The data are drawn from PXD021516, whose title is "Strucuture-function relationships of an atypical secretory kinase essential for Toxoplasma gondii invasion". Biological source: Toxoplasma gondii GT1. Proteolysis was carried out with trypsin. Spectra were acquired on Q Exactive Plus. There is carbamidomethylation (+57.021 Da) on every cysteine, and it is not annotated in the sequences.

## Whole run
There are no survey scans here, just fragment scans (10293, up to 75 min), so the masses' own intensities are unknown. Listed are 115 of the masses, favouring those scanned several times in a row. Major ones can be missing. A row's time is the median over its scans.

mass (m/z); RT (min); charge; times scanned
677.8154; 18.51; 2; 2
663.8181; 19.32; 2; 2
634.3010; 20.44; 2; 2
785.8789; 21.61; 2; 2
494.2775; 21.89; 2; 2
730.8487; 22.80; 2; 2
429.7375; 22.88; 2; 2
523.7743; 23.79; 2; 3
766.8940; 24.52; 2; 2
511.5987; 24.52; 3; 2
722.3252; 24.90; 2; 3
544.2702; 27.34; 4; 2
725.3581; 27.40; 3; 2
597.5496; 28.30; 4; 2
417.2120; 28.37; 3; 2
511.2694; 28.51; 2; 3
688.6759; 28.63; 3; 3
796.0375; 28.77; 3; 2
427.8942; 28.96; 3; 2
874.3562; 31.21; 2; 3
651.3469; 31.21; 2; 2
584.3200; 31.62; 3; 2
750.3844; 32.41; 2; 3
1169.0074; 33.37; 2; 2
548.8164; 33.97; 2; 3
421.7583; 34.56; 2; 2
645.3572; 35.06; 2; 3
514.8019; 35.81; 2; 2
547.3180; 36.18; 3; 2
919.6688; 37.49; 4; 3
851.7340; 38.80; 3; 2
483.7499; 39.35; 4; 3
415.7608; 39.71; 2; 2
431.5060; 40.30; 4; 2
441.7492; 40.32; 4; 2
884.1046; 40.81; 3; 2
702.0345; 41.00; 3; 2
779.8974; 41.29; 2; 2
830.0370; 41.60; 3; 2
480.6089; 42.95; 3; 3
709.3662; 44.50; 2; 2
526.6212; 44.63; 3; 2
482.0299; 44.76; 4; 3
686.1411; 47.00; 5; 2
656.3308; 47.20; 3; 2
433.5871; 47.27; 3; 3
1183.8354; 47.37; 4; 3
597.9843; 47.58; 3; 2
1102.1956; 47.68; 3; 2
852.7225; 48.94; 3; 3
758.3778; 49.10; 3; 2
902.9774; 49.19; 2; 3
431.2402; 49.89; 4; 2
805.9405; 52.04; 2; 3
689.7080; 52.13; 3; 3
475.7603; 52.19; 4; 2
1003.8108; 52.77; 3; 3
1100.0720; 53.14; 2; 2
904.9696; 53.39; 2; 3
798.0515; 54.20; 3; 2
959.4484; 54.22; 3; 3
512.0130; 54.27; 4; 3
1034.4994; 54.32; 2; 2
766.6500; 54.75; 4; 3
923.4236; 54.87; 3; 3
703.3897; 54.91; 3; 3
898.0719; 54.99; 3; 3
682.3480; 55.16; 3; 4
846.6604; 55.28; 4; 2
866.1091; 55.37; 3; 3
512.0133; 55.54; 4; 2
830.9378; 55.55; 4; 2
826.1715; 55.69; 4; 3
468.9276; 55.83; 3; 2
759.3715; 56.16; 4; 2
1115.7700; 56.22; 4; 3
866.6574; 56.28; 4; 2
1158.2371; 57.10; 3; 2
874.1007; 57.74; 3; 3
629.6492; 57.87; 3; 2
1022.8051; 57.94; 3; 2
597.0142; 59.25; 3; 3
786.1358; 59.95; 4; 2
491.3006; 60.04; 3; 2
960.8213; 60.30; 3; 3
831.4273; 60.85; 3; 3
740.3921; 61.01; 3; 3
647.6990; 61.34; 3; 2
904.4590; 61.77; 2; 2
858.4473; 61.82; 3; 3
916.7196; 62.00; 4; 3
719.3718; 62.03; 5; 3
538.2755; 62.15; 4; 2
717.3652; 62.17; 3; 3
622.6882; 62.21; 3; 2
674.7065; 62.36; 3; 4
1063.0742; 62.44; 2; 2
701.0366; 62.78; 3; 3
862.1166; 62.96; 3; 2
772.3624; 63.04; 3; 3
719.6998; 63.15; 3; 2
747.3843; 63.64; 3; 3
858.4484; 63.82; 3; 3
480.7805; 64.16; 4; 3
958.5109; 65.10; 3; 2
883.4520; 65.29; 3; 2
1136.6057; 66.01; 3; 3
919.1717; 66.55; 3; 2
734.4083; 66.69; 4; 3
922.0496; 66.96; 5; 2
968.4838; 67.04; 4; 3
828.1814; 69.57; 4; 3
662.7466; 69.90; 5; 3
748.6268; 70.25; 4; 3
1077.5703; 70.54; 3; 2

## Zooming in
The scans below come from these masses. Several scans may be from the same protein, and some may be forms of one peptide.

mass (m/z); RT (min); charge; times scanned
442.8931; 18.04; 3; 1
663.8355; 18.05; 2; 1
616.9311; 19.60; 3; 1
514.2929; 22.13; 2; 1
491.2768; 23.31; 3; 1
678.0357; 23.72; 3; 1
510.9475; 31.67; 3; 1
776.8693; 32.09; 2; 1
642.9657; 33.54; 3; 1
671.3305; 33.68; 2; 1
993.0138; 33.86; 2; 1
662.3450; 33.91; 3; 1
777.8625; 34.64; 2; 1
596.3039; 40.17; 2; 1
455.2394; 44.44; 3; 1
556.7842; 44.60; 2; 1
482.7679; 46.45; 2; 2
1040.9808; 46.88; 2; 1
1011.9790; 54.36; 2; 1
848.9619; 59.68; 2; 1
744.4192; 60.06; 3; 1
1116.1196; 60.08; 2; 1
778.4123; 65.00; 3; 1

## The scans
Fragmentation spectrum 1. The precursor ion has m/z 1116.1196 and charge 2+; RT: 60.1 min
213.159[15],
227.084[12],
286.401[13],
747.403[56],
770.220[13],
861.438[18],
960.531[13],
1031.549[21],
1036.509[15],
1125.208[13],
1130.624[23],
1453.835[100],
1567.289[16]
Putative peptide: VIYTTAEPLIVAVNPFQDLK
Match probability: 90%
Fragment assignments: 1453.835 = y13, 747.403 = y6, 1130.624 = y10, 1031.549 = y9, 861.438 = y7, 213.159 = b2

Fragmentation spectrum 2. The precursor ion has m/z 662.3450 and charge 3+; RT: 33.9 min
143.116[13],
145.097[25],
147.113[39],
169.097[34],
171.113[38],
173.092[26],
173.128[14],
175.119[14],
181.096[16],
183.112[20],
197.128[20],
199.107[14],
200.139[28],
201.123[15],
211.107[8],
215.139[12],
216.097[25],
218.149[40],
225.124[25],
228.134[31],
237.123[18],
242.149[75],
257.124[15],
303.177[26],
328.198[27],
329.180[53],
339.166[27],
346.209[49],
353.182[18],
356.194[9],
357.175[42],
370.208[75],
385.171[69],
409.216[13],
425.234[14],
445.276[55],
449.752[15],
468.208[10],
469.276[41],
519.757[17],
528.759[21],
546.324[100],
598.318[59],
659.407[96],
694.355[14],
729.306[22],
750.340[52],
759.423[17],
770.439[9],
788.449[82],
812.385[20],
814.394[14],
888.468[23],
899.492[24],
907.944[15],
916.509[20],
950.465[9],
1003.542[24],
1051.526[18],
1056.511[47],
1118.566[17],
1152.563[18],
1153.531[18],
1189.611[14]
Putative peptide: LQQVEPTADSQELTVQAK
Match probability: 99%
Fragment assignments: 546.324 = y5, 659.407 = y6, 788.449 = y7, 242.149 = b2, 370.208 = b3, 385.171 = int(PTAD), 598.318 = b5, 445.276 = y4, 329.180 = y3-NH3, 346.209 = y3, 357.175 = int(QVE), 469.276 = b4, 218.149 = y2, 147.113 = y1, 171.113 = int(PT-CO), 228.134 = int(QV), 200.139 = y2-H2O, 339.166 = int(QVE-H2O), 328.198 = y3-H2O, 173.092 = int(TA), 225.124 = b2-NH3, 145.097 = int(TA-CO), 216.097 = int(SQ), 1003.542 = y9, 197.128 = int(LT-H2O), 916.509 = y8, 353.182 = b3-NH3, 1118.566 = y10, 181.096 = int(PT-H2O), 201.123 = y2-NH3, 257.124 = int(QQ), 449.752 = y8-H2O^2+, 1189.611 = y11, 694.355 = y13^2+, 199.107 = int(PT), 215.139 = int(LT), 770.439 = y7-H2O, 356.194 = int(QQV)

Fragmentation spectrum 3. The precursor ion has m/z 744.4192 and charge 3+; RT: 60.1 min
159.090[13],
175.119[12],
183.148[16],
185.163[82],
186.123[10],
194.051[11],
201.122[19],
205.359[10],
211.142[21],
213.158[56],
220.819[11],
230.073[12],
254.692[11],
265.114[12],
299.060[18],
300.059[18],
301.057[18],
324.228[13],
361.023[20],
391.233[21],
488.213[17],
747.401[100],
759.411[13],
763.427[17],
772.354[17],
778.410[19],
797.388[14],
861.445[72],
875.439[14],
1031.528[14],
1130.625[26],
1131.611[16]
The same neutral mass as scan 1, in a different charge state and at about the same time. The peaks in common include that scan's b2, y6, y7 and y10.
Putative peptide: VIYTTAEPLIVAVNPFQDLK
Match probability: 90%
Fragment assignments: 747.401 = y6, 185.163 = a2, 861.445 = y7, 213.158 = b2, 1130.625 = y10, 211.142 = int(PL), 778.410 = b7, 488.213 = int(PFQD), 183.148 = int(PL-CO), 875.439 = b8, 324.228 = int(PLI)

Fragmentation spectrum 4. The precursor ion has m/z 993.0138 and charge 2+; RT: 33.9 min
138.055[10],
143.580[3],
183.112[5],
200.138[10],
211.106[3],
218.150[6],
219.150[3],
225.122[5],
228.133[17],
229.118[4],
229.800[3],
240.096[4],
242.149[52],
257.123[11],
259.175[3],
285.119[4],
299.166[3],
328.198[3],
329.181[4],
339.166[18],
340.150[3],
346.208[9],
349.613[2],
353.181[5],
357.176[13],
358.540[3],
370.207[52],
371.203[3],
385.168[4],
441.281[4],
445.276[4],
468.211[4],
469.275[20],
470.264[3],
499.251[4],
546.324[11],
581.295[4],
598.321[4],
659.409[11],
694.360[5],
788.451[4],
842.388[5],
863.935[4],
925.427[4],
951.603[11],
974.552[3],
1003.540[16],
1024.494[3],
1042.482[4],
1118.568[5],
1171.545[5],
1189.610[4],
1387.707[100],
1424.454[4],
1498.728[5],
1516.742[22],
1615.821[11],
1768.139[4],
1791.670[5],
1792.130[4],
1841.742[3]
The same neutral mass as scan 2, at another charge and at about the same time. The peaks in common include that scan's y4, y5, y6, y7, y9, y10, y11 and y13^2+.
Putative peptide: LQQVEPTADSQELTVQAK
Match probability: 99%
Fragment assignments: 1387.707 = y13, 242.149 = b2, 370.207 = b3, 1516.742 = y14, 469.275 = b4, 339.166 = int(QVE-H2O), 228.133 = int(QV), 1003.540 = y9, 357.176 = int(QVE), 546.324 = y5, 659.409 = y6, 1615.821 = y15, 257.123 = int(QQ), 200.138 = y2-H2O, 346.208 = y3, 218.150 = y2, 353.181 = b3-NH3, 1118.568 = y10, 225.122 = b2-NH3, 694.360 = y13^2+, 1498.728 = y14-H2O, 788.451 = y7, 329.181 = y3-NH3, 581.295 = b5-NH3, 598.321 = b5, 1189.610 = y11, 229.118 = int(VE), 441.281 = a4, 445.276 = y4, 863.935 = y16-NH3^2+, 211.106 = int(VE-H2O), 328.198 = y3-H2O

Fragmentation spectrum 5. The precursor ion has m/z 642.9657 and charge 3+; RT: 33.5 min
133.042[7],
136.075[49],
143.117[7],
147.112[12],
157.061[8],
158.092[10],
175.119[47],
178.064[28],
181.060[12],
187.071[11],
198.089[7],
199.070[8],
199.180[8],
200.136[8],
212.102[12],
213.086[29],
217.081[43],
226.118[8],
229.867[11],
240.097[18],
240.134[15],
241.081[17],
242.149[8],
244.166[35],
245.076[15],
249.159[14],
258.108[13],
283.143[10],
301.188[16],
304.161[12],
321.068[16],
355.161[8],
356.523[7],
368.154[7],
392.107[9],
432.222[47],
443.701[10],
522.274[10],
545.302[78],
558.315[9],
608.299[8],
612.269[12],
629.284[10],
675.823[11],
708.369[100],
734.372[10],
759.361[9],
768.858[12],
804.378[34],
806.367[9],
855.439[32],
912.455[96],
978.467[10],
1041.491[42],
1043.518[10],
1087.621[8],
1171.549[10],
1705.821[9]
Putative peptide: DEKQQQEEGFYLQER
Match probability: 99%
Fragment assignments: 708.369 = y5, 912.455 = y7, 545.302 = y4, 136.075 = imm(Y), 432.222 = y3, 175.119 = y1, 217.081 = a2, 1041.491 = y8, 855.439 = y6, 240.097 = int(QE-H2O), 245.076 = b2, 258.108 = int(QE), 304.161 = y2, 768.858 = y12-H2O^2+, 612.269 = b5-NH3, 187.071 = int(EG), 629.284 = b5, 443.701 = b7^2+, 158.092 = y1-NH3, 242.149 = int(LQ), 355.161 = b3-H2O

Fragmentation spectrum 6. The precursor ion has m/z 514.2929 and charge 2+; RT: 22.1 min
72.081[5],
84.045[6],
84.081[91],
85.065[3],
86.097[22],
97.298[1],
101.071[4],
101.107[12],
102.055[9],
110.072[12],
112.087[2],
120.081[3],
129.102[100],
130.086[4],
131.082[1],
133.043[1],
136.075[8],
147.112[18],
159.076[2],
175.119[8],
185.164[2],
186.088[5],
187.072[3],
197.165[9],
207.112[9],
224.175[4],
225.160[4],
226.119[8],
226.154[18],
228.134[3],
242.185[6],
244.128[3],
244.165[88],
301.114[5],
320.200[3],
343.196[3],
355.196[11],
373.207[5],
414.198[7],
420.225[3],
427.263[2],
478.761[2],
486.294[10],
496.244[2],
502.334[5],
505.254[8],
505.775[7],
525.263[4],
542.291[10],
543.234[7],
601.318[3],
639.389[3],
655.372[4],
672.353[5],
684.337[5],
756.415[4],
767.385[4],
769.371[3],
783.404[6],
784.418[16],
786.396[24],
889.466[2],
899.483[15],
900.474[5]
Putative peptide: KLNADIEPK
Match probability: 99%
Fragment assignments: 129.102 = y1-H2O, 84.081 = imm(K-NH3), 244.165 = y2, 786.396 = y7, 86.097 = imm(L/I), 147.112 = y1, 226.154 = y2-H2O, 784.418 = b7, 899.483 = y8, 101.107 = a1, 355.196 = y3-H2O, 542.291 = b5, 486.294 = y4, 102.055 = imm(E), 505.775 = precursor-NH3^2+, 414.198 = int(LNAD), 84.045 = imm(E-H2O), 242.185 = b2, 672.353 = y6, 301.114 = int(NAD), 186.088 = int(NA), 373.207 = y3, 655.372 = b6, 224.175 = b2-H2O, 130.086 = y1-NH3, 225.160 = b2-NH3, 525.263 = b5-NH3, 767.385 = b7-NH3, 228.134 = int(LN), 769.371 = y7-NH3, 601.318 = y5, 187.072 = int(AD), 159.076 = int(AD-CO), 427.263 = b4

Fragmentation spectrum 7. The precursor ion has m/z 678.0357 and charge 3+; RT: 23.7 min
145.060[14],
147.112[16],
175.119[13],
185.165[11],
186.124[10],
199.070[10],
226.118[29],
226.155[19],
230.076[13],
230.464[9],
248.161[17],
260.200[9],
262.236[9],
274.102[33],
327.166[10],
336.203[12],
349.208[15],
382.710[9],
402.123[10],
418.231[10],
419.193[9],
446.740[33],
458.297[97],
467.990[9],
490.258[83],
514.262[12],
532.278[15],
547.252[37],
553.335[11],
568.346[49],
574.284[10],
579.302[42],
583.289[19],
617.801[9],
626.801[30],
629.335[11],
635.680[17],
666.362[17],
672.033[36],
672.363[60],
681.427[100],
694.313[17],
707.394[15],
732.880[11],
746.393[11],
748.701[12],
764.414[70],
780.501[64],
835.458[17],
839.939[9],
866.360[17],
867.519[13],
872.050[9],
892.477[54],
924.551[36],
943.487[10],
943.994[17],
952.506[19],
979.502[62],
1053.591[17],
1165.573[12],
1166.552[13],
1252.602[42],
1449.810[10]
Putative peptide: KPQTIIVSGESGAGKTETTK
Match probability: 99%
Fragment assignments: 681.427 = b6, 490.258 = y10^2+, 764.414 = y7, 780.501 = b7, 979.502 = y10, 672.363 = precursor-NH3^3+, 892.477 = y9, 568.346 = b5, 579.302 = y5, 1252.602 = y13, 924.551 = b9, 672.033 = precursor-H2O^3+, 274.102 = int(SGE), 446.740 = y9^2+, 626.801 = y13^2+, 226.118 = int(PQ), 583.289 = y12^2+, 952.506 = y19^2+, 226.155 = b2, 248.161 = y2, 1053.591 = b10, 943.994 = y19-NH3^2+, 835.458 = y8, 147.112 = y1, 349.208 = y3, 707.394 = y6, 145.060 = int(SG), 867.519 = b8, 1165.573 = y12, 336.203 = b3-H2O, 732.880 = y15^2+, 553.335 = int(PQTII), 746.393 = y7-H2O, 943.487 = b19^2+, 327.166 = int(PQT), 418.231 = y8^2+, 574.284 = y12-H2O^2+, 186.124 = int(GK), 617.801 = y13-H2O^2+, 839.939 = y17^2+, 382.710 = y7^2+
Likely also present: DGGGDSGDFGEEGR (2+, m/z 677.76): 175.119 = y1, 230.076 = b3, 402.123 = b5, 694.313 = y6, 866.360 = y8

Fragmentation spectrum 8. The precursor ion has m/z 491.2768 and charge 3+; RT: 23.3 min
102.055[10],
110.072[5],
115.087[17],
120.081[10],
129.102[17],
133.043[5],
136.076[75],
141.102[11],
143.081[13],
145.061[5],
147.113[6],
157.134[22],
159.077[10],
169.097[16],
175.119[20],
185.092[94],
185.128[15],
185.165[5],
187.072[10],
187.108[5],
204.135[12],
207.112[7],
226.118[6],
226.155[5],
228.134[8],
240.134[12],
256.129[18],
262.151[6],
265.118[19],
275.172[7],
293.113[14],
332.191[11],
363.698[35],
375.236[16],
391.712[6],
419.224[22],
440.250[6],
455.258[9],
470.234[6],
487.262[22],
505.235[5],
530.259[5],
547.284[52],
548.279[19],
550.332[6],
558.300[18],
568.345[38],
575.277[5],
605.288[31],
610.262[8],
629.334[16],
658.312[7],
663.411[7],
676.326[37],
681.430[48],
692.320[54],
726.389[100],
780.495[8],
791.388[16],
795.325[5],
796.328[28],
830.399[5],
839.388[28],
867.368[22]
Compared with scan 7, the neutral mass is about 560.28 Da lighter. The peaks in common include that scan's b2, b5, b6, b7 and y1. Moved by the same mass: scan 7's y7 to 204.135 (y2 here), y9 to 332.191 (y4 here), y10 to 419.224 (y5 here), y12 to 605.288 (y7 here), y13 to 692.320 (y8 here).
Putative peptide: KPQTIIVSGESGAGK
Match probability: 99%
Fragment assignments: 692.320 = y8, 681.430 = b6, 568.345 = b5, 605.288 = y7, 419.224 = y5, 129.102 = y1-H2O, 791.388 = y9, 169.097 = b3-NH3^2+, 204.135 = y2, 332.191 = y4, 102.055 = imm(E), 455.258 = b4, 780.495 = b7, 228.134 = b4^2+, 275.172 = y3, 663.411 = b6-H2O, 440.250 = int(PQTI), 147.113 = y1, 550.332 = b5-H2O, 530.259 = y6-H2O, 226.155 = b2, 187.108 = y2-NH3

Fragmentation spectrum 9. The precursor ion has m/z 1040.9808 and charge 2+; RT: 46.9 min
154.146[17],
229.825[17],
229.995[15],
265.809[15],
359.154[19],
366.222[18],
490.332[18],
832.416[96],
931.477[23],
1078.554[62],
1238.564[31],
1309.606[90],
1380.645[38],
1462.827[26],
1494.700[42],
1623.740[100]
Putative peptide: TEAGVENAACFVGESEAALR
Match probability: 90%
Fragment assignments: 1623.740 = y15, 832.416 = y8, 1309.606 = y12, 1078.554 = y10, 1494.700 = y14, 1380.645 = y13, 1238.564 = y11, 931.477 = y9, 359.154 = b4

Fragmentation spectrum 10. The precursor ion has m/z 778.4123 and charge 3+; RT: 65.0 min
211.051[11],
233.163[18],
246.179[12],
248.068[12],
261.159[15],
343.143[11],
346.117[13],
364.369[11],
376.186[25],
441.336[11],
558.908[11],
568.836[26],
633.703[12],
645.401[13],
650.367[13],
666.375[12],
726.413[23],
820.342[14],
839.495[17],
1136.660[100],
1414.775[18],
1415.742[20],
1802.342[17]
Putative peptide: NACSLLFLDYPSILHELTVK
Match probability: 90%
Fragment assignments: 1136.660 = y10, 568.836 = y10^2+, 376.186 = int(FLD), 726.413 = y6, 233.163 = int(LF-CO), 839.495 = y7, 261.159 = int(LF), 346.117 = b3, 650.367 = y11^2+, 246.179 = y2, 248.068 = int(CS)

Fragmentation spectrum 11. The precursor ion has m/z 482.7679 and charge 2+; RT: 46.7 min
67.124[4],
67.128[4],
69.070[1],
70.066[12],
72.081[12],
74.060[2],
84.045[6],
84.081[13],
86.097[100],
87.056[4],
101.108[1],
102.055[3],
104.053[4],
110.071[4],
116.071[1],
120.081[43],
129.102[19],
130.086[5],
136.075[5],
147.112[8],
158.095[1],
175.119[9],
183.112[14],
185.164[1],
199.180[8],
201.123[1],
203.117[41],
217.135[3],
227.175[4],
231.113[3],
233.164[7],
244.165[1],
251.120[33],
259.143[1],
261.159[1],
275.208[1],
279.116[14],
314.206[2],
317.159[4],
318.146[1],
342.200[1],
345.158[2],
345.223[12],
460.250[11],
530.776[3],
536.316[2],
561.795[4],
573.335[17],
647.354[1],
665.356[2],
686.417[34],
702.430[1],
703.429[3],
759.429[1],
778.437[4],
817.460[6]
Putative peptide: FMLLDVAR
Match probability: 99%
Fragment assignments: 86.097 = imm(L/I), 120.081 = imm(F), 686.417 = y6, 251.120 = a2, 573.335 = y5, 279.116 = b2, 72.081 = imm(V), 345.223 = y3, 460.250 = y4, 175.119 = y1, 199.180 = int(LL-CO), 817.460 = y7, 227.175 = int(LL), 104.053 = imm(M), 342.200 = int(LLD)

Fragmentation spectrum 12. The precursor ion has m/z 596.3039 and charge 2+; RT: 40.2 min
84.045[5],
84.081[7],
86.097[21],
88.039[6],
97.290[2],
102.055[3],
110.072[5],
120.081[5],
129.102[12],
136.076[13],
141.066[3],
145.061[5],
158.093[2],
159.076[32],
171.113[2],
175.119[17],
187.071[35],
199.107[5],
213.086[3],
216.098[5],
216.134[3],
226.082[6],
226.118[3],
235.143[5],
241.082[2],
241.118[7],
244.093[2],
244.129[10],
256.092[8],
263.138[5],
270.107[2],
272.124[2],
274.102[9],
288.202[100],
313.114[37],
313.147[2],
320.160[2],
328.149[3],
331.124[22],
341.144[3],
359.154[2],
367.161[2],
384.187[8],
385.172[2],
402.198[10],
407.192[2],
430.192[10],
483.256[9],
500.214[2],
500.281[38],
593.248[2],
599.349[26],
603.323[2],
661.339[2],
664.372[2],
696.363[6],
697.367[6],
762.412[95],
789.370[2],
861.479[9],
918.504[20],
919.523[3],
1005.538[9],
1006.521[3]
Putative peptide: DASGVYVPDLR
Match probability: 99%
Fragment assignments: 288.202 = y2, 762.412 = y6, 500.281 = y4, 313.114 = b4-H2O, 187.071 = b2, 159.076 = a2, 599.349 = y5, 331.124 = b4, 86.097 = imm(L/I), 918.504 = y8, 175.119 = y1, 136.076 = imm(Y), 244.129 = int(SGV), 402.198 = a5, 430.192 = b5, 1005.538 = y9, 274.102 = b3, 861.479 = y7, 483.256 = y4-NH3, 256.092 = b3-H2O, 88.039 = a1, 263.138 = int(VY), 235.143 = int(VY-CO), 216.098 = int(ASG), 145.061 = int(SG), 226.118 = int(SGV-H2O), 213.086 = int(PD), 320.160 = int(GVY), 789.370 = b8, 158.093 = y1-NH3, 407.192 = int(SGVY)

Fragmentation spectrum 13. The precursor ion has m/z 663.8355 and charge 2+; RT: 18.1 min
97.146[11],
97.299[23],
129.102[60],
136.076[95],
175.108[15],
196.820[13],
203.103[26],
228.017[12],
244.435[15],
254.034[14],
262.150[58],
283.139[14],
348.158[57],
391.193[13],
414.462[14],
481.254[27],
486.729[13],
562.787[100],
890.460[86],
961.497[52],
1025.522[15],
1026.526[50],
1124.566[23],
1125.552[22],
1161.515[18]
Putative peptide: TTYAGSNKIESR
Match probability: 90%
Fragment assignments: 562.787 = y10^2+, 136.076 = imm(Y), 890.460 = y8, 262.150 = y2, 348.158 = b3-H2O, 961.497 = y9, 481.254 = y9^2+, 203.103 = b2, 1124.566 = y10, 175.108 = a2, 391.193 = y3

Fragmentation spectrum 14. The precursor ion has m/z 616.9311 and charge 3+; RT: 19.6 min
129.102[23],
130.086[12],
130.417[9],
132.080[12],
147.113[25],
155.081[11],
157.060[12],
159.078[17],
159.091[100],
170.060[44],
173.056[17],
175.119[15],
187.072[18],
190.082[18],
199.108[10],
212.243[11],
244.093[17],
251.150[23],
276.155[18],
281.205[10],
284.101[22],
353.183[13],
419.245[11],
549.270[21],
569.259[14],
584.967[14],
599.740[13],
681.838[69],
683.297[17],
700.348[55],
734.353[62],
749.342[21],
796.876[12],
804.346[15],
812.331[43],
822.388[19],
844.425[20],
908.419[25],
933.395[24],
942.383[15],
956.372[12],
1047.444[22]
Putative peptide: LHSCAGGEESSGQCLEK
Match probability: 99%
Fragment assignments: 734.353 = y6, 812.331 = b8, 908.419 = y8, 147.113 = y1, 129.102 = y1-H2O, 251.150 = b2, 549.270 = y4, 276.155 = y2, 683.297 = b7, 244.093 = int(GGE), 804.346 = y7-NH3, 569.259 = b5, 130.086 = y1-NH3

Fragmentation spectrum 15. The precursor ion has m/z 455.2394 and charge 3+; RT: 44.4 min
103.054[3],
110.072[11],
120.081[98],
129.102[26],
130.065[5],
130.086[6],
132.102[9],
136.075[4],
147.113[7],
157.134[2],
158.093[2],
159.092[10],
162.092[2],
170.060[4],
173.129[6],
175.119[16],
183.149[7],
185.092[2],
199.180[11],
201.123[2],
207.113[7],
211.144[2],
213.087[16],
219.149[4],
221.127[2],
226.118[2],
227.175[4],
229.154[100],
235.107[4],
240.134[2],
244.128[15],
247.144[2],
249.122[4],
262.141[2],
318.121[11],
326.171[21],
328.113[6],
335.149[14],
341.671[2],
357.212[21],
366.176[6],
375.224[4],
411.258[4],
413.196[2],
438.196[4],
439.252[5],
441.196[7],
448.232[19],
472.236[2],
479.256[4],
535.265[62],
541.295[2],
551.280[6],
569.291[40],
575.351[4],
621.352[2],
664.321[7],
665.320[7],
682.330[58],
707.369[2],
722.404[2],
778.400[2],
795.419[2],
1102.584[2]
Putative peptide: KDPDLLFSLCR
Match probability: 99%
Fragment assignments: 120.081 = imm(F), 535.265 = y4, 682.330 = y5, 569.291 = b5, 326.171 = int(PDL), 448.232 = y3, 175.119 = y1, 213.087 = int(DP), 244.128 = b2, 335.149 = y2, 318.121 = y2-NH3, 199.180 = int(LL-CO), 207.113 = int(FS-CO), 664.321 = y5-H2O, 441.196 = int(DPDL), 551.280 = b5-H2O, 173.129 = int(SL-CO), 328.113 = int(DPD), 439.252 = int(PDLL), 438.196 = b4-H2O, 227.175 = int(LL), 235.107 = int(FS), 201.123 = int(SL), 158.093 = y1-NH3, 541.295 = a5, 341.671 = y5^2+, 795.419 = y6, 226.118 = b2-H2O, 185.092 = int(DP-CO), 162.092 = b3-H2O^2+

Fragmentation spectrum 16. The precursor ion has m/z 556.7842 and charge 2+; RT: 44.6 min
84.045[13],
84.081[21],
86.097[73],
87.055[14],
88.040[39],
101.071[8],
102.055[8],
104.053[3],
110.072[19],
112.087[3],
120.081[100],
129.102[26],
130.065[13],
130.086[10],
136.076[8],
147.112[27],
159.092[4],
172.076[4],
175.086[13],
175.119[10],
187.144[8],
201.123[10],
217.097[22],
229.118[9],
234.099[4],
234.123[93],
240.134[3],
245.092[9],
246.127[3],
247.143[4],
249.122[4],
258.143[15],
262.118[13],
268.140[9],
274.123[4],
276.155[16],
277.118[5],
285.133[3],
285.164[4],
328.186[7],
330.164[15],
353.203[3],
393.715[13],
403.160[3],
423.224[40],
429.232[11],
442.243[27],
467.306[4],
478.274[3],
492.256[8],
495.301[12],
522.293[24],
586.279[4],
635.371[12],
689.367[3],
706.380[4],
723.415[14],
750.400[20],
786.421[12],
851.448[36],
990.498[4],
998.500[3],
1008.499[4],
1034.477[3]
Putative peptide: NFTDIVFEK
Match probability: 99%
Fragment assignments: 120.081 = imm(F), 234.123 = a2, 86.097 = imm(L/I), 423.224 = y3, 88.040 = imm(D), 851.448 = y7, 147.112 = y1, 129.102 = y1-H2O, 522.293 = y4, 84.081 = imm(K-NH3), 750.400 = y6, 276.155 = y2, 330.164 = int(TDI), 258.143 = y2-H2O, 87.055 = a1, 84.045 = imm(E-H2O), 262.118 = b2, 635.371 = y5, 429.232 = int(TDIV), 201.123 = int(DI-CO), 130.086 = y1-NH3, 245.092 = b2-NH3, 229.118 = int(DI), 102.055 = imm(E), 328.186 = int(DIV), 277.118 = int(FE), 247.143 = int(VF), 249.122 = int(FT)

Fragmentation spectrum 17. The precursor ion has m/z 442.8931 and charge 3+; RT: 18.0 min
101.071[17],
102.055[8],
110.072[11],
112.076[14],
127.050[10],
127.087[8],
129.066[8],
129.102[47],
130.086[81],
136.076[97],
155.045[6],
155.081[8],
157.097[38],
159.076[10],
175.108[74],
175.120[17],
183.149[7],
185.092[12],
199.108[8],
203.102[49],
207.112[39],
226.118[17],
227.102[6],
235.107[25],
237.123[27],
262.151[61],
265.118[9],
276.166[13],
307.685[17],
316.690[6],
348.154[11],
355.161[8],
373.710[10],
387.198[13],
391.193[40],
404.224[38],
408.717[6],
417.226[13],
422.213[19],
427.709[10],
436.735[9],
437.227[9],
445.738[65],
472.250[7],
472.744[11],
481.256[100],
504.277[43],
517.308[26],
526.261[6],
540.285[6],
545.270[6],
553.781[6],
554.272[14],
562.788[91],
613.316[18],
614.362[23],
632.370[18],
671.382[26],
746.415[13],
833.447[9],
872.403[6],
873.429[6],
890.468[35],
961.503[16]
The same neutral mass as scan 13, in a different charge state and at about the same time. Recurring here: scan 13's b2, y2, y3, y8, y9, y9^2+ and y10^2+.
Putative peptide: TTYAGSNKIESR
Match probability: 99%
Fragment assignments: 481.256 = y9^2+, 136.076 = imm(Y), 562.788 = y10^2+, 175.108 = a2, 445.738 = y8^2+, 262.151 = y2, 203.102 = b2, 504.277 = y4, 391.193 = y3, 207.112 = int(YA-CO), 890.468 = y8, 237.123 = int(TY-CO), 235.107 = int(YA), 614.362 = y5-H2O, 632.370 = y5, 613.316 = y11^2+, 175.120 = y1, 307.685 = y5-H2O^2+, 101.071 = int(AG-CO), 961.503 = y9, 554.272 = y10-NH3^2+, 417.226 = y7^2+, 387.198 = int(GSNK), 746.415 = y6, 185.092 = b2-H2O, 472.744 = y9-NH3^2+, 348.154 = b3-H2O, 373.710 = y6^2+, 265.118 = int(TY), 833.447 = y7, 436.735 = y8-H2O^2+, 437.227 = y8-NH3^2+, 102.055 = imm(E), 129.066 = int(AG), 472.250 = y9-H2O^2+, 408.717 = y7-NH3^2+, 553.781 = y10-H2O^2+, 316.690 = y5^2+

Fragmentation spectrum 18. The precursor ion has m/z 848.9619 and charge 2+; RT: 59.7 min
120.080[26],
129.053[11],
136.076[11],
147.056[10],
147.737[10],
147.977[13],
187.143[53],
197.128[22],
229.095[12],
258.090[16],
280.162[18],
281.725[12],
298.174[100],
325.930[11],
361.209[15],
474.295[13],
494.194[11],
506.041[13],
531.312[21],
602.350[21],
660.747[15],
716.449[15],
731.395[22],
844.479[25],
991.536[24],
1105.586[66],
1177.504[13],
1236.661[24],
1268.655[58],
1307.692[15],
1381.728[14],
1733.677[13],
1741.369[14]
Putative peptide: LTTLYNFLEAGLVDK
Match probability: 99%
Fragment assignments: 298.174 = b3-H2O, 1105.586 = y10, 1268.655 = y11, 187.143 = a2, 120.080 = imm(F), 844.479 = y8, 991.536 = y9, 197.128 = b2-H2O, 731.395 = y7, 602.350 = y6, 531.312 = y5, 361.209 = y3, 1381.728 = y12, 474.295 = y4, 136.076 = imm(Y)

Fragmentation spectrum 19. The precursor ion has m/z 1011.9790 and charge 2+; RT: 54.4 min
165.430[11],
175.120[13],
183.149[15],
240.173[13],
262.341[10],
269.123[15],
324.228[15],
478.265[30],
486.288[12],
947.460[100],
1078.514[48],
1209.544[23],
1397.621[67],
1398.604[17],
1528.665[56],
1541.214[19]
Putative peptide: GNPLLMSTMMPQLSTMDR
Match probability: 90%
Fragment assignments: 947.460 = y8, 1397.621 = y12, 1528.665 = y13, 1078.514 = y9, 478.265 = b5-NH3, 1209.544 = y10, 324.228 = int(PLL), 269.123 = b3, 175.120 = y1

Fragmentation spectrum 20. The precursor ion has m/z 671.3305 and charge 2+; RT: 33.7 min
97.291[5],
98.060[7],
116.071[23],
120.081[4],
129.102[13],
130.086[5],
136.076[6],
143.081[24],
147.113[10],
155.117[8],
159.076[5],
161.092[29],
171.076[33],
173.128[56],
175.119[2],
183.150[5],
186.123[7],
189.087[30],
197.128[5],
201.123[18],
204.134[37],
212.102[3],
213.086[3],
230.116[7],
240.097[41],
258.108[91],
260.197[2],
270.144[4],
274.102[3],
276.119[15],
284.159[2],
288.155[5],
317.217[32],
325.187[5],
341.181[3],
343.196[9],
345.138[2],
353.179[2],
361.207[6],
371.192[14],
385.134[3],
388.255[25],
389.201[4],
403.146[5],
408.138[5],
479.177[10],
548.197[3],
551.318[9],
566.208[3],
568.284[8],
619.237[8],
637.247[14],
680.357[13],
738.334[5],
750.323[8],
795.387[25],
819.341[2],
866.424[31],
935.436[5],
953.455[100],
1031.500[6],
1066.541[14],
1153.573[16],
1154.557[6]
Putative peptide: STSISADEYALGK
Match probability: 99%
Fragment assignments: 953.455 = y9, 258.108 = b3-H2O, 173.128 = int(SI-CO), 204.134 = y2, 171.076 = b2-H2O, 317.217 = y3, 866.424 = y8, 189.087 = b2, 161.092 = a2, 388.255 = y4, 795.387 = y7, 201.123 = int(SI), 1153.573 = y11, 276.119 = b3, 371.192 = b4-H2O, 1066.541 = y10, 129.102 = y1-H2O, 680.357 = y6, 479.177 = int(ADEY), 147.113 = y1, 551.318 = y5, 568.284 = y11-H2O^2+, 186.123 = y2-H2O, 361.207 = a4, 136.076 = imm(Y), 403.146 = int(SADE), 408.138 = int(DEY), 288.155 = int(SIS), 130.086 = y1-NH3, 159.076 = int(SA), 270.144 = int(SIS-H2O), 389.201 = b4, 274.102 = int(SAD)

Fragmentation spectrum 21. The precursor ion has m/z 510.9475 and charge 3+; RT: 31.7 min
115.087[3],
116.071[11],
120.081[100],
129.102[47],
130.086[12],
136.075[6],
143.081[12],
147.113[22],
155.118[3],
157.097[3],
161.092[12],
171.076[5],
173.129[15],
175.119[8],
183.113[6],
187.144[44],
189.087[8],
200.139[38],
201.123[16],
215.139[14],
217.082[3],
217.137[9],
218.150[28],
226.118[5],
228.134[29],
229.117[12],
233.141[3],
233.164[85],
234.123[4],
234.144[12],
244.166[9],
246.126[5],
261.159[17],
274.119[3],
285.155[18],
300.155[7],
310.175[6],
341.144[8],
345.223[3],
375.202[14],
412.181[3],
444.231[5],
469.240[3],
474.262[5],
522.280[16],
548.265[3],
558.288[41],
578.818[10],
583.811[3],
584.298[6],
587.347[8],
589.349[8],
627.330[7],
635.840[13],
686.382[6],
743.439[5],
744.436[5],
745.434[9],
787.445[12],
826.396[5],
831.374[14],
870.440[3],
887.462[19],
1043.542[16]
Putative peptide: FINLGVSNKPGADAK
Match probability: 99%
Fragment assignments: 120.081 = imm(F), 233.164 = a2, 129.102 = y1-H2O, 558.288 = y6, 200.139 = y2-H2O, 228.134 = int(IN), 218.150 = y2, 147.113 = y1, 887.462 = y9, 285.155 = int(NLG), 261.159 = b2, 201.123 = y2-NH3, 1043.542 = y11, 522.280 = y11^2+, 375.202 = b3, 635.840 = y13^2+, 130.086 = y1-NH3, 578.818 = y12^2+, 341.144 = int(PGAD), 627.330 = y13-NH3^2+, 686.382 = y7, 444.231 = y9^2+, 226.118 = int(PGA), 157.097 = int(GV), 412.181 = int(PGADA)

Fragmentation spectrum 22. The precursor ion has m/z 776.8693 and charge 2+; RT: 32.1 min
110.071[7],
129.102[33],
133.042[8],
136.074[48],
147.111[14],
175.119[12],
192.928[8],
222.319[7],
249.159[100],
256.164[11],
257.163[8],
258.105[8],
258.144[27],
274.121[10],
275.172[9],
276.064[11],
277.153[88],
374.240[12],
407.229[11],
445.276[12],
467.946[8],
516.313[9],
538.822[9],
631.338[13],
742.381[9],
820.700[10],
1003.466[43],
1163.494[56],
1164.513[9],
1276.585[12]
Putative peptide: LYICDEQDAAVQK
Match probability: 99%
Fragment assignments: 249.159 = a2, 277.153 = b2, 1163.494 = y10, 136.074 = imm(Y), 1003.466 = y9, 129.102 = y1-H2O, 258.144 = y2-NH3, 147.111 = y1, 631.338 = y6, 445.276 = y4, 374.240 = y3, 1276.585 = y11, 276.064 = int(CD), 274.121 = int(IC), 516.313 = y5, 742.381 = y7-NH3, 275.172 = y2, 133.042 = imm(C(cam))

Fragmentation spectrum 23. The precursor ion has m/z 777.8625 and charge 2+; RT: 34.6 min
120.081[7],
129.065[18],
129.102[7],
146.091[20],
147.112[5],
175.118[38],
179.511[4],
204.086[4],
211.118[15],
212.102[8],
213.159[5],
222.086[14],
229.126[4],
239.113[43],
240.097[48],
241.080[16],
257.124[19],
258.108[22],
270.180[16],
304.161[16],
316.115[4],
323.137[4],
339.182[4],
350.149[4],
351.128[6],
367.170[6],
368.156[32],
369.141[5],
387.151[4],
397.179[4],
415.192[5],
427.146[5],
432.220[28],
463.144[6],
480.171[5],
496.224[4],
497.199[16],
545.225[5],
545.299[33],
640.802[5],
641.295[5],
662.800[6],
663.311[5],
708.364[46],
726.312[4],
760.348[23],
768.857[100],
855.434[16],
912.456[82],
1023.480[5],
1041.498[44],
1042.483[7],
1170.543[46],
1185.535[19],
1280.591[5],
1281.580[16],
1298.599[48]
Relative to scan 5, this peptide measures about 372.16 Da lighter. Recurring here: scan 5's y1, y2, y3, y4, y5, y6, y7 and y8. Shifted by that mass: that scan's b5 to 257.124 (b2 here).
Putative peptide: QQQEEGFYLQER
Match probability: 99%
Fragment assignments: 768.857 = precursor-H2O^2+, 912.456 = y7, 240.097 = b2-NH3, 1298.599 = y10, 1170.543 = y9, 708.364 = y5, 1041.498 = y8, 239.113 = b2-H2O, 175.118 = y1, 545.299 = y4, 368.156 = b3-NH3, 432.220 = y3, 258.108 = int(QE), 257.124 = b2, 497.199 = b4-NH3, 304.161 = y2, 1281.580 = y10-NH3, 855.434 = y6, 120.081 = imm(F), 367.170 = b3-H2O, 640.802 = y10-H2O^2+, 369.141 = int(QEE-H2O), 641.295 = y10-NH3^2+, 1023.480 = y8-H2O, 415.192 = y3-NH3, 1280.591 = y10-H2O, 316.115 = int(EEG), 229.126 = a2, 387.151 = int(QEE)

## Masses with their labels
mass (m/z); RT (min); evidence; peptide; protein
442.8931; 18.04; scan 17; TTYAGSNKIESR; Myosin-D (Q9XYF6)
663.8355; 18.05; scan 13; TTYAGSNKIESR; Myosin-D (Q9XYF6)
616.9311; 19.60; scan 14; LHSCAGGEESSGQCLEK; Transporter (A0A125YQS5)
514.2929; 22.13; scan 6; KLNADIEPK; Myosin-D (Q9XYF6)
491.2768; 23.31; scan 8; KPQTIIVSGESGAGK; Myosin-D (Q9XYF6)
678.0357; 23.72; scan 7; KPQTIIVSGESGAGKTETTK; Myosin-D (Q9XYF6)
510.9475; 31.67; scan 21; FINLGVSNKPGADAK; Myosin-D (Q9XYF6)
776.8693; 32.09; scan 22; LYICDEQDAAVQK; Transporter (A0A125YQS5)
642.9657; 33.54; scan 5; DEKQQQEEGFYLQER; Heat shock protein HSP28 (A0A125YWV5)
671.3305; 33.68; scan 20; STSISADEYALGK; Myosin-D (Q9XYF6)
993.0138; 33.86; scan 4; LQQVEPTADSQELTVQAK; Myosin-D (Q9XYF6)
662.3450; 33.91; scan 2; LQQVEPTADSQELTVQAK; Myosin-D (Q9XYF6)
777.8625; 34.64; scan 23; QQQEEGFYLQER; Heat shock protein HSP28 (A0A125YWV5)
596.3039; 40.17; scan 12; DASGVYVPDLR; Transporter (A0A125YQS5)
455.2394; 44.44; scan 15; KDPDLLFSLCR; Myosin-D (Q9XYF6)
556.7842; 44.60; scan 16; NFTDIVFEK; Myosin-D (Q9XYF6)
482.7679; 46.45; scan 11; FMLLDVAR; Myosin-D (Q9XYF6)
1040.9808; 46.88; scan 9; TEAGVENAACFVGESEAALR; Myosin-D (Q9XYF6)
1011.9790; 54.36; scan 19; GNPLLMSTMMPQLSTMDR; Heat shock protein HSP28 (A0A125YWV5)
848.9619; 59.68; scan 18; LTTLYNFLEAGLVDK; S1/P1nuclease (S7URY7)
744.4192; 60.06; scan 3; VIYTTAEPLIVAVNPFQDLK; Myosin-D (Q9XYF6)
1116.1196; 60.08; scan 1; VIYTTAEPLIVAVNPFQDLK; Myosin-D (Q9XYF6)
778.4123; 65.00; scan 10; NACSLLFLDYPSILHELTVK; Myosin-D (Q9XYF6)

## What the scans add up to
- Scans 1, 2, 3, 4, 6, 7, 8, 9, 10, 11, 13, 15, 16, 17, 20 and 21: 13 peptides of Myosin-D (Q9XYF6). These scans cover residues 44-54, 66-83, 123-142, 181-200, 249-256, 369-420, 448-456, 495-503, 717-731 and 740-752 of its 822 residues.
- Scans 5, 19 and 23: 3 peptides of Heat shock protein HSP28 (TGGT1_286720, A0A125YWV5). These scans cover residues 38-55 and 212-226 of its 276 residues.
- Scans 12, 14 and 22: 3 peptides of Transporter (TGGT1_240810, A0A125YQS5). These scans cover residues 15-31, 105-115 and 121-133 of its 566 residues.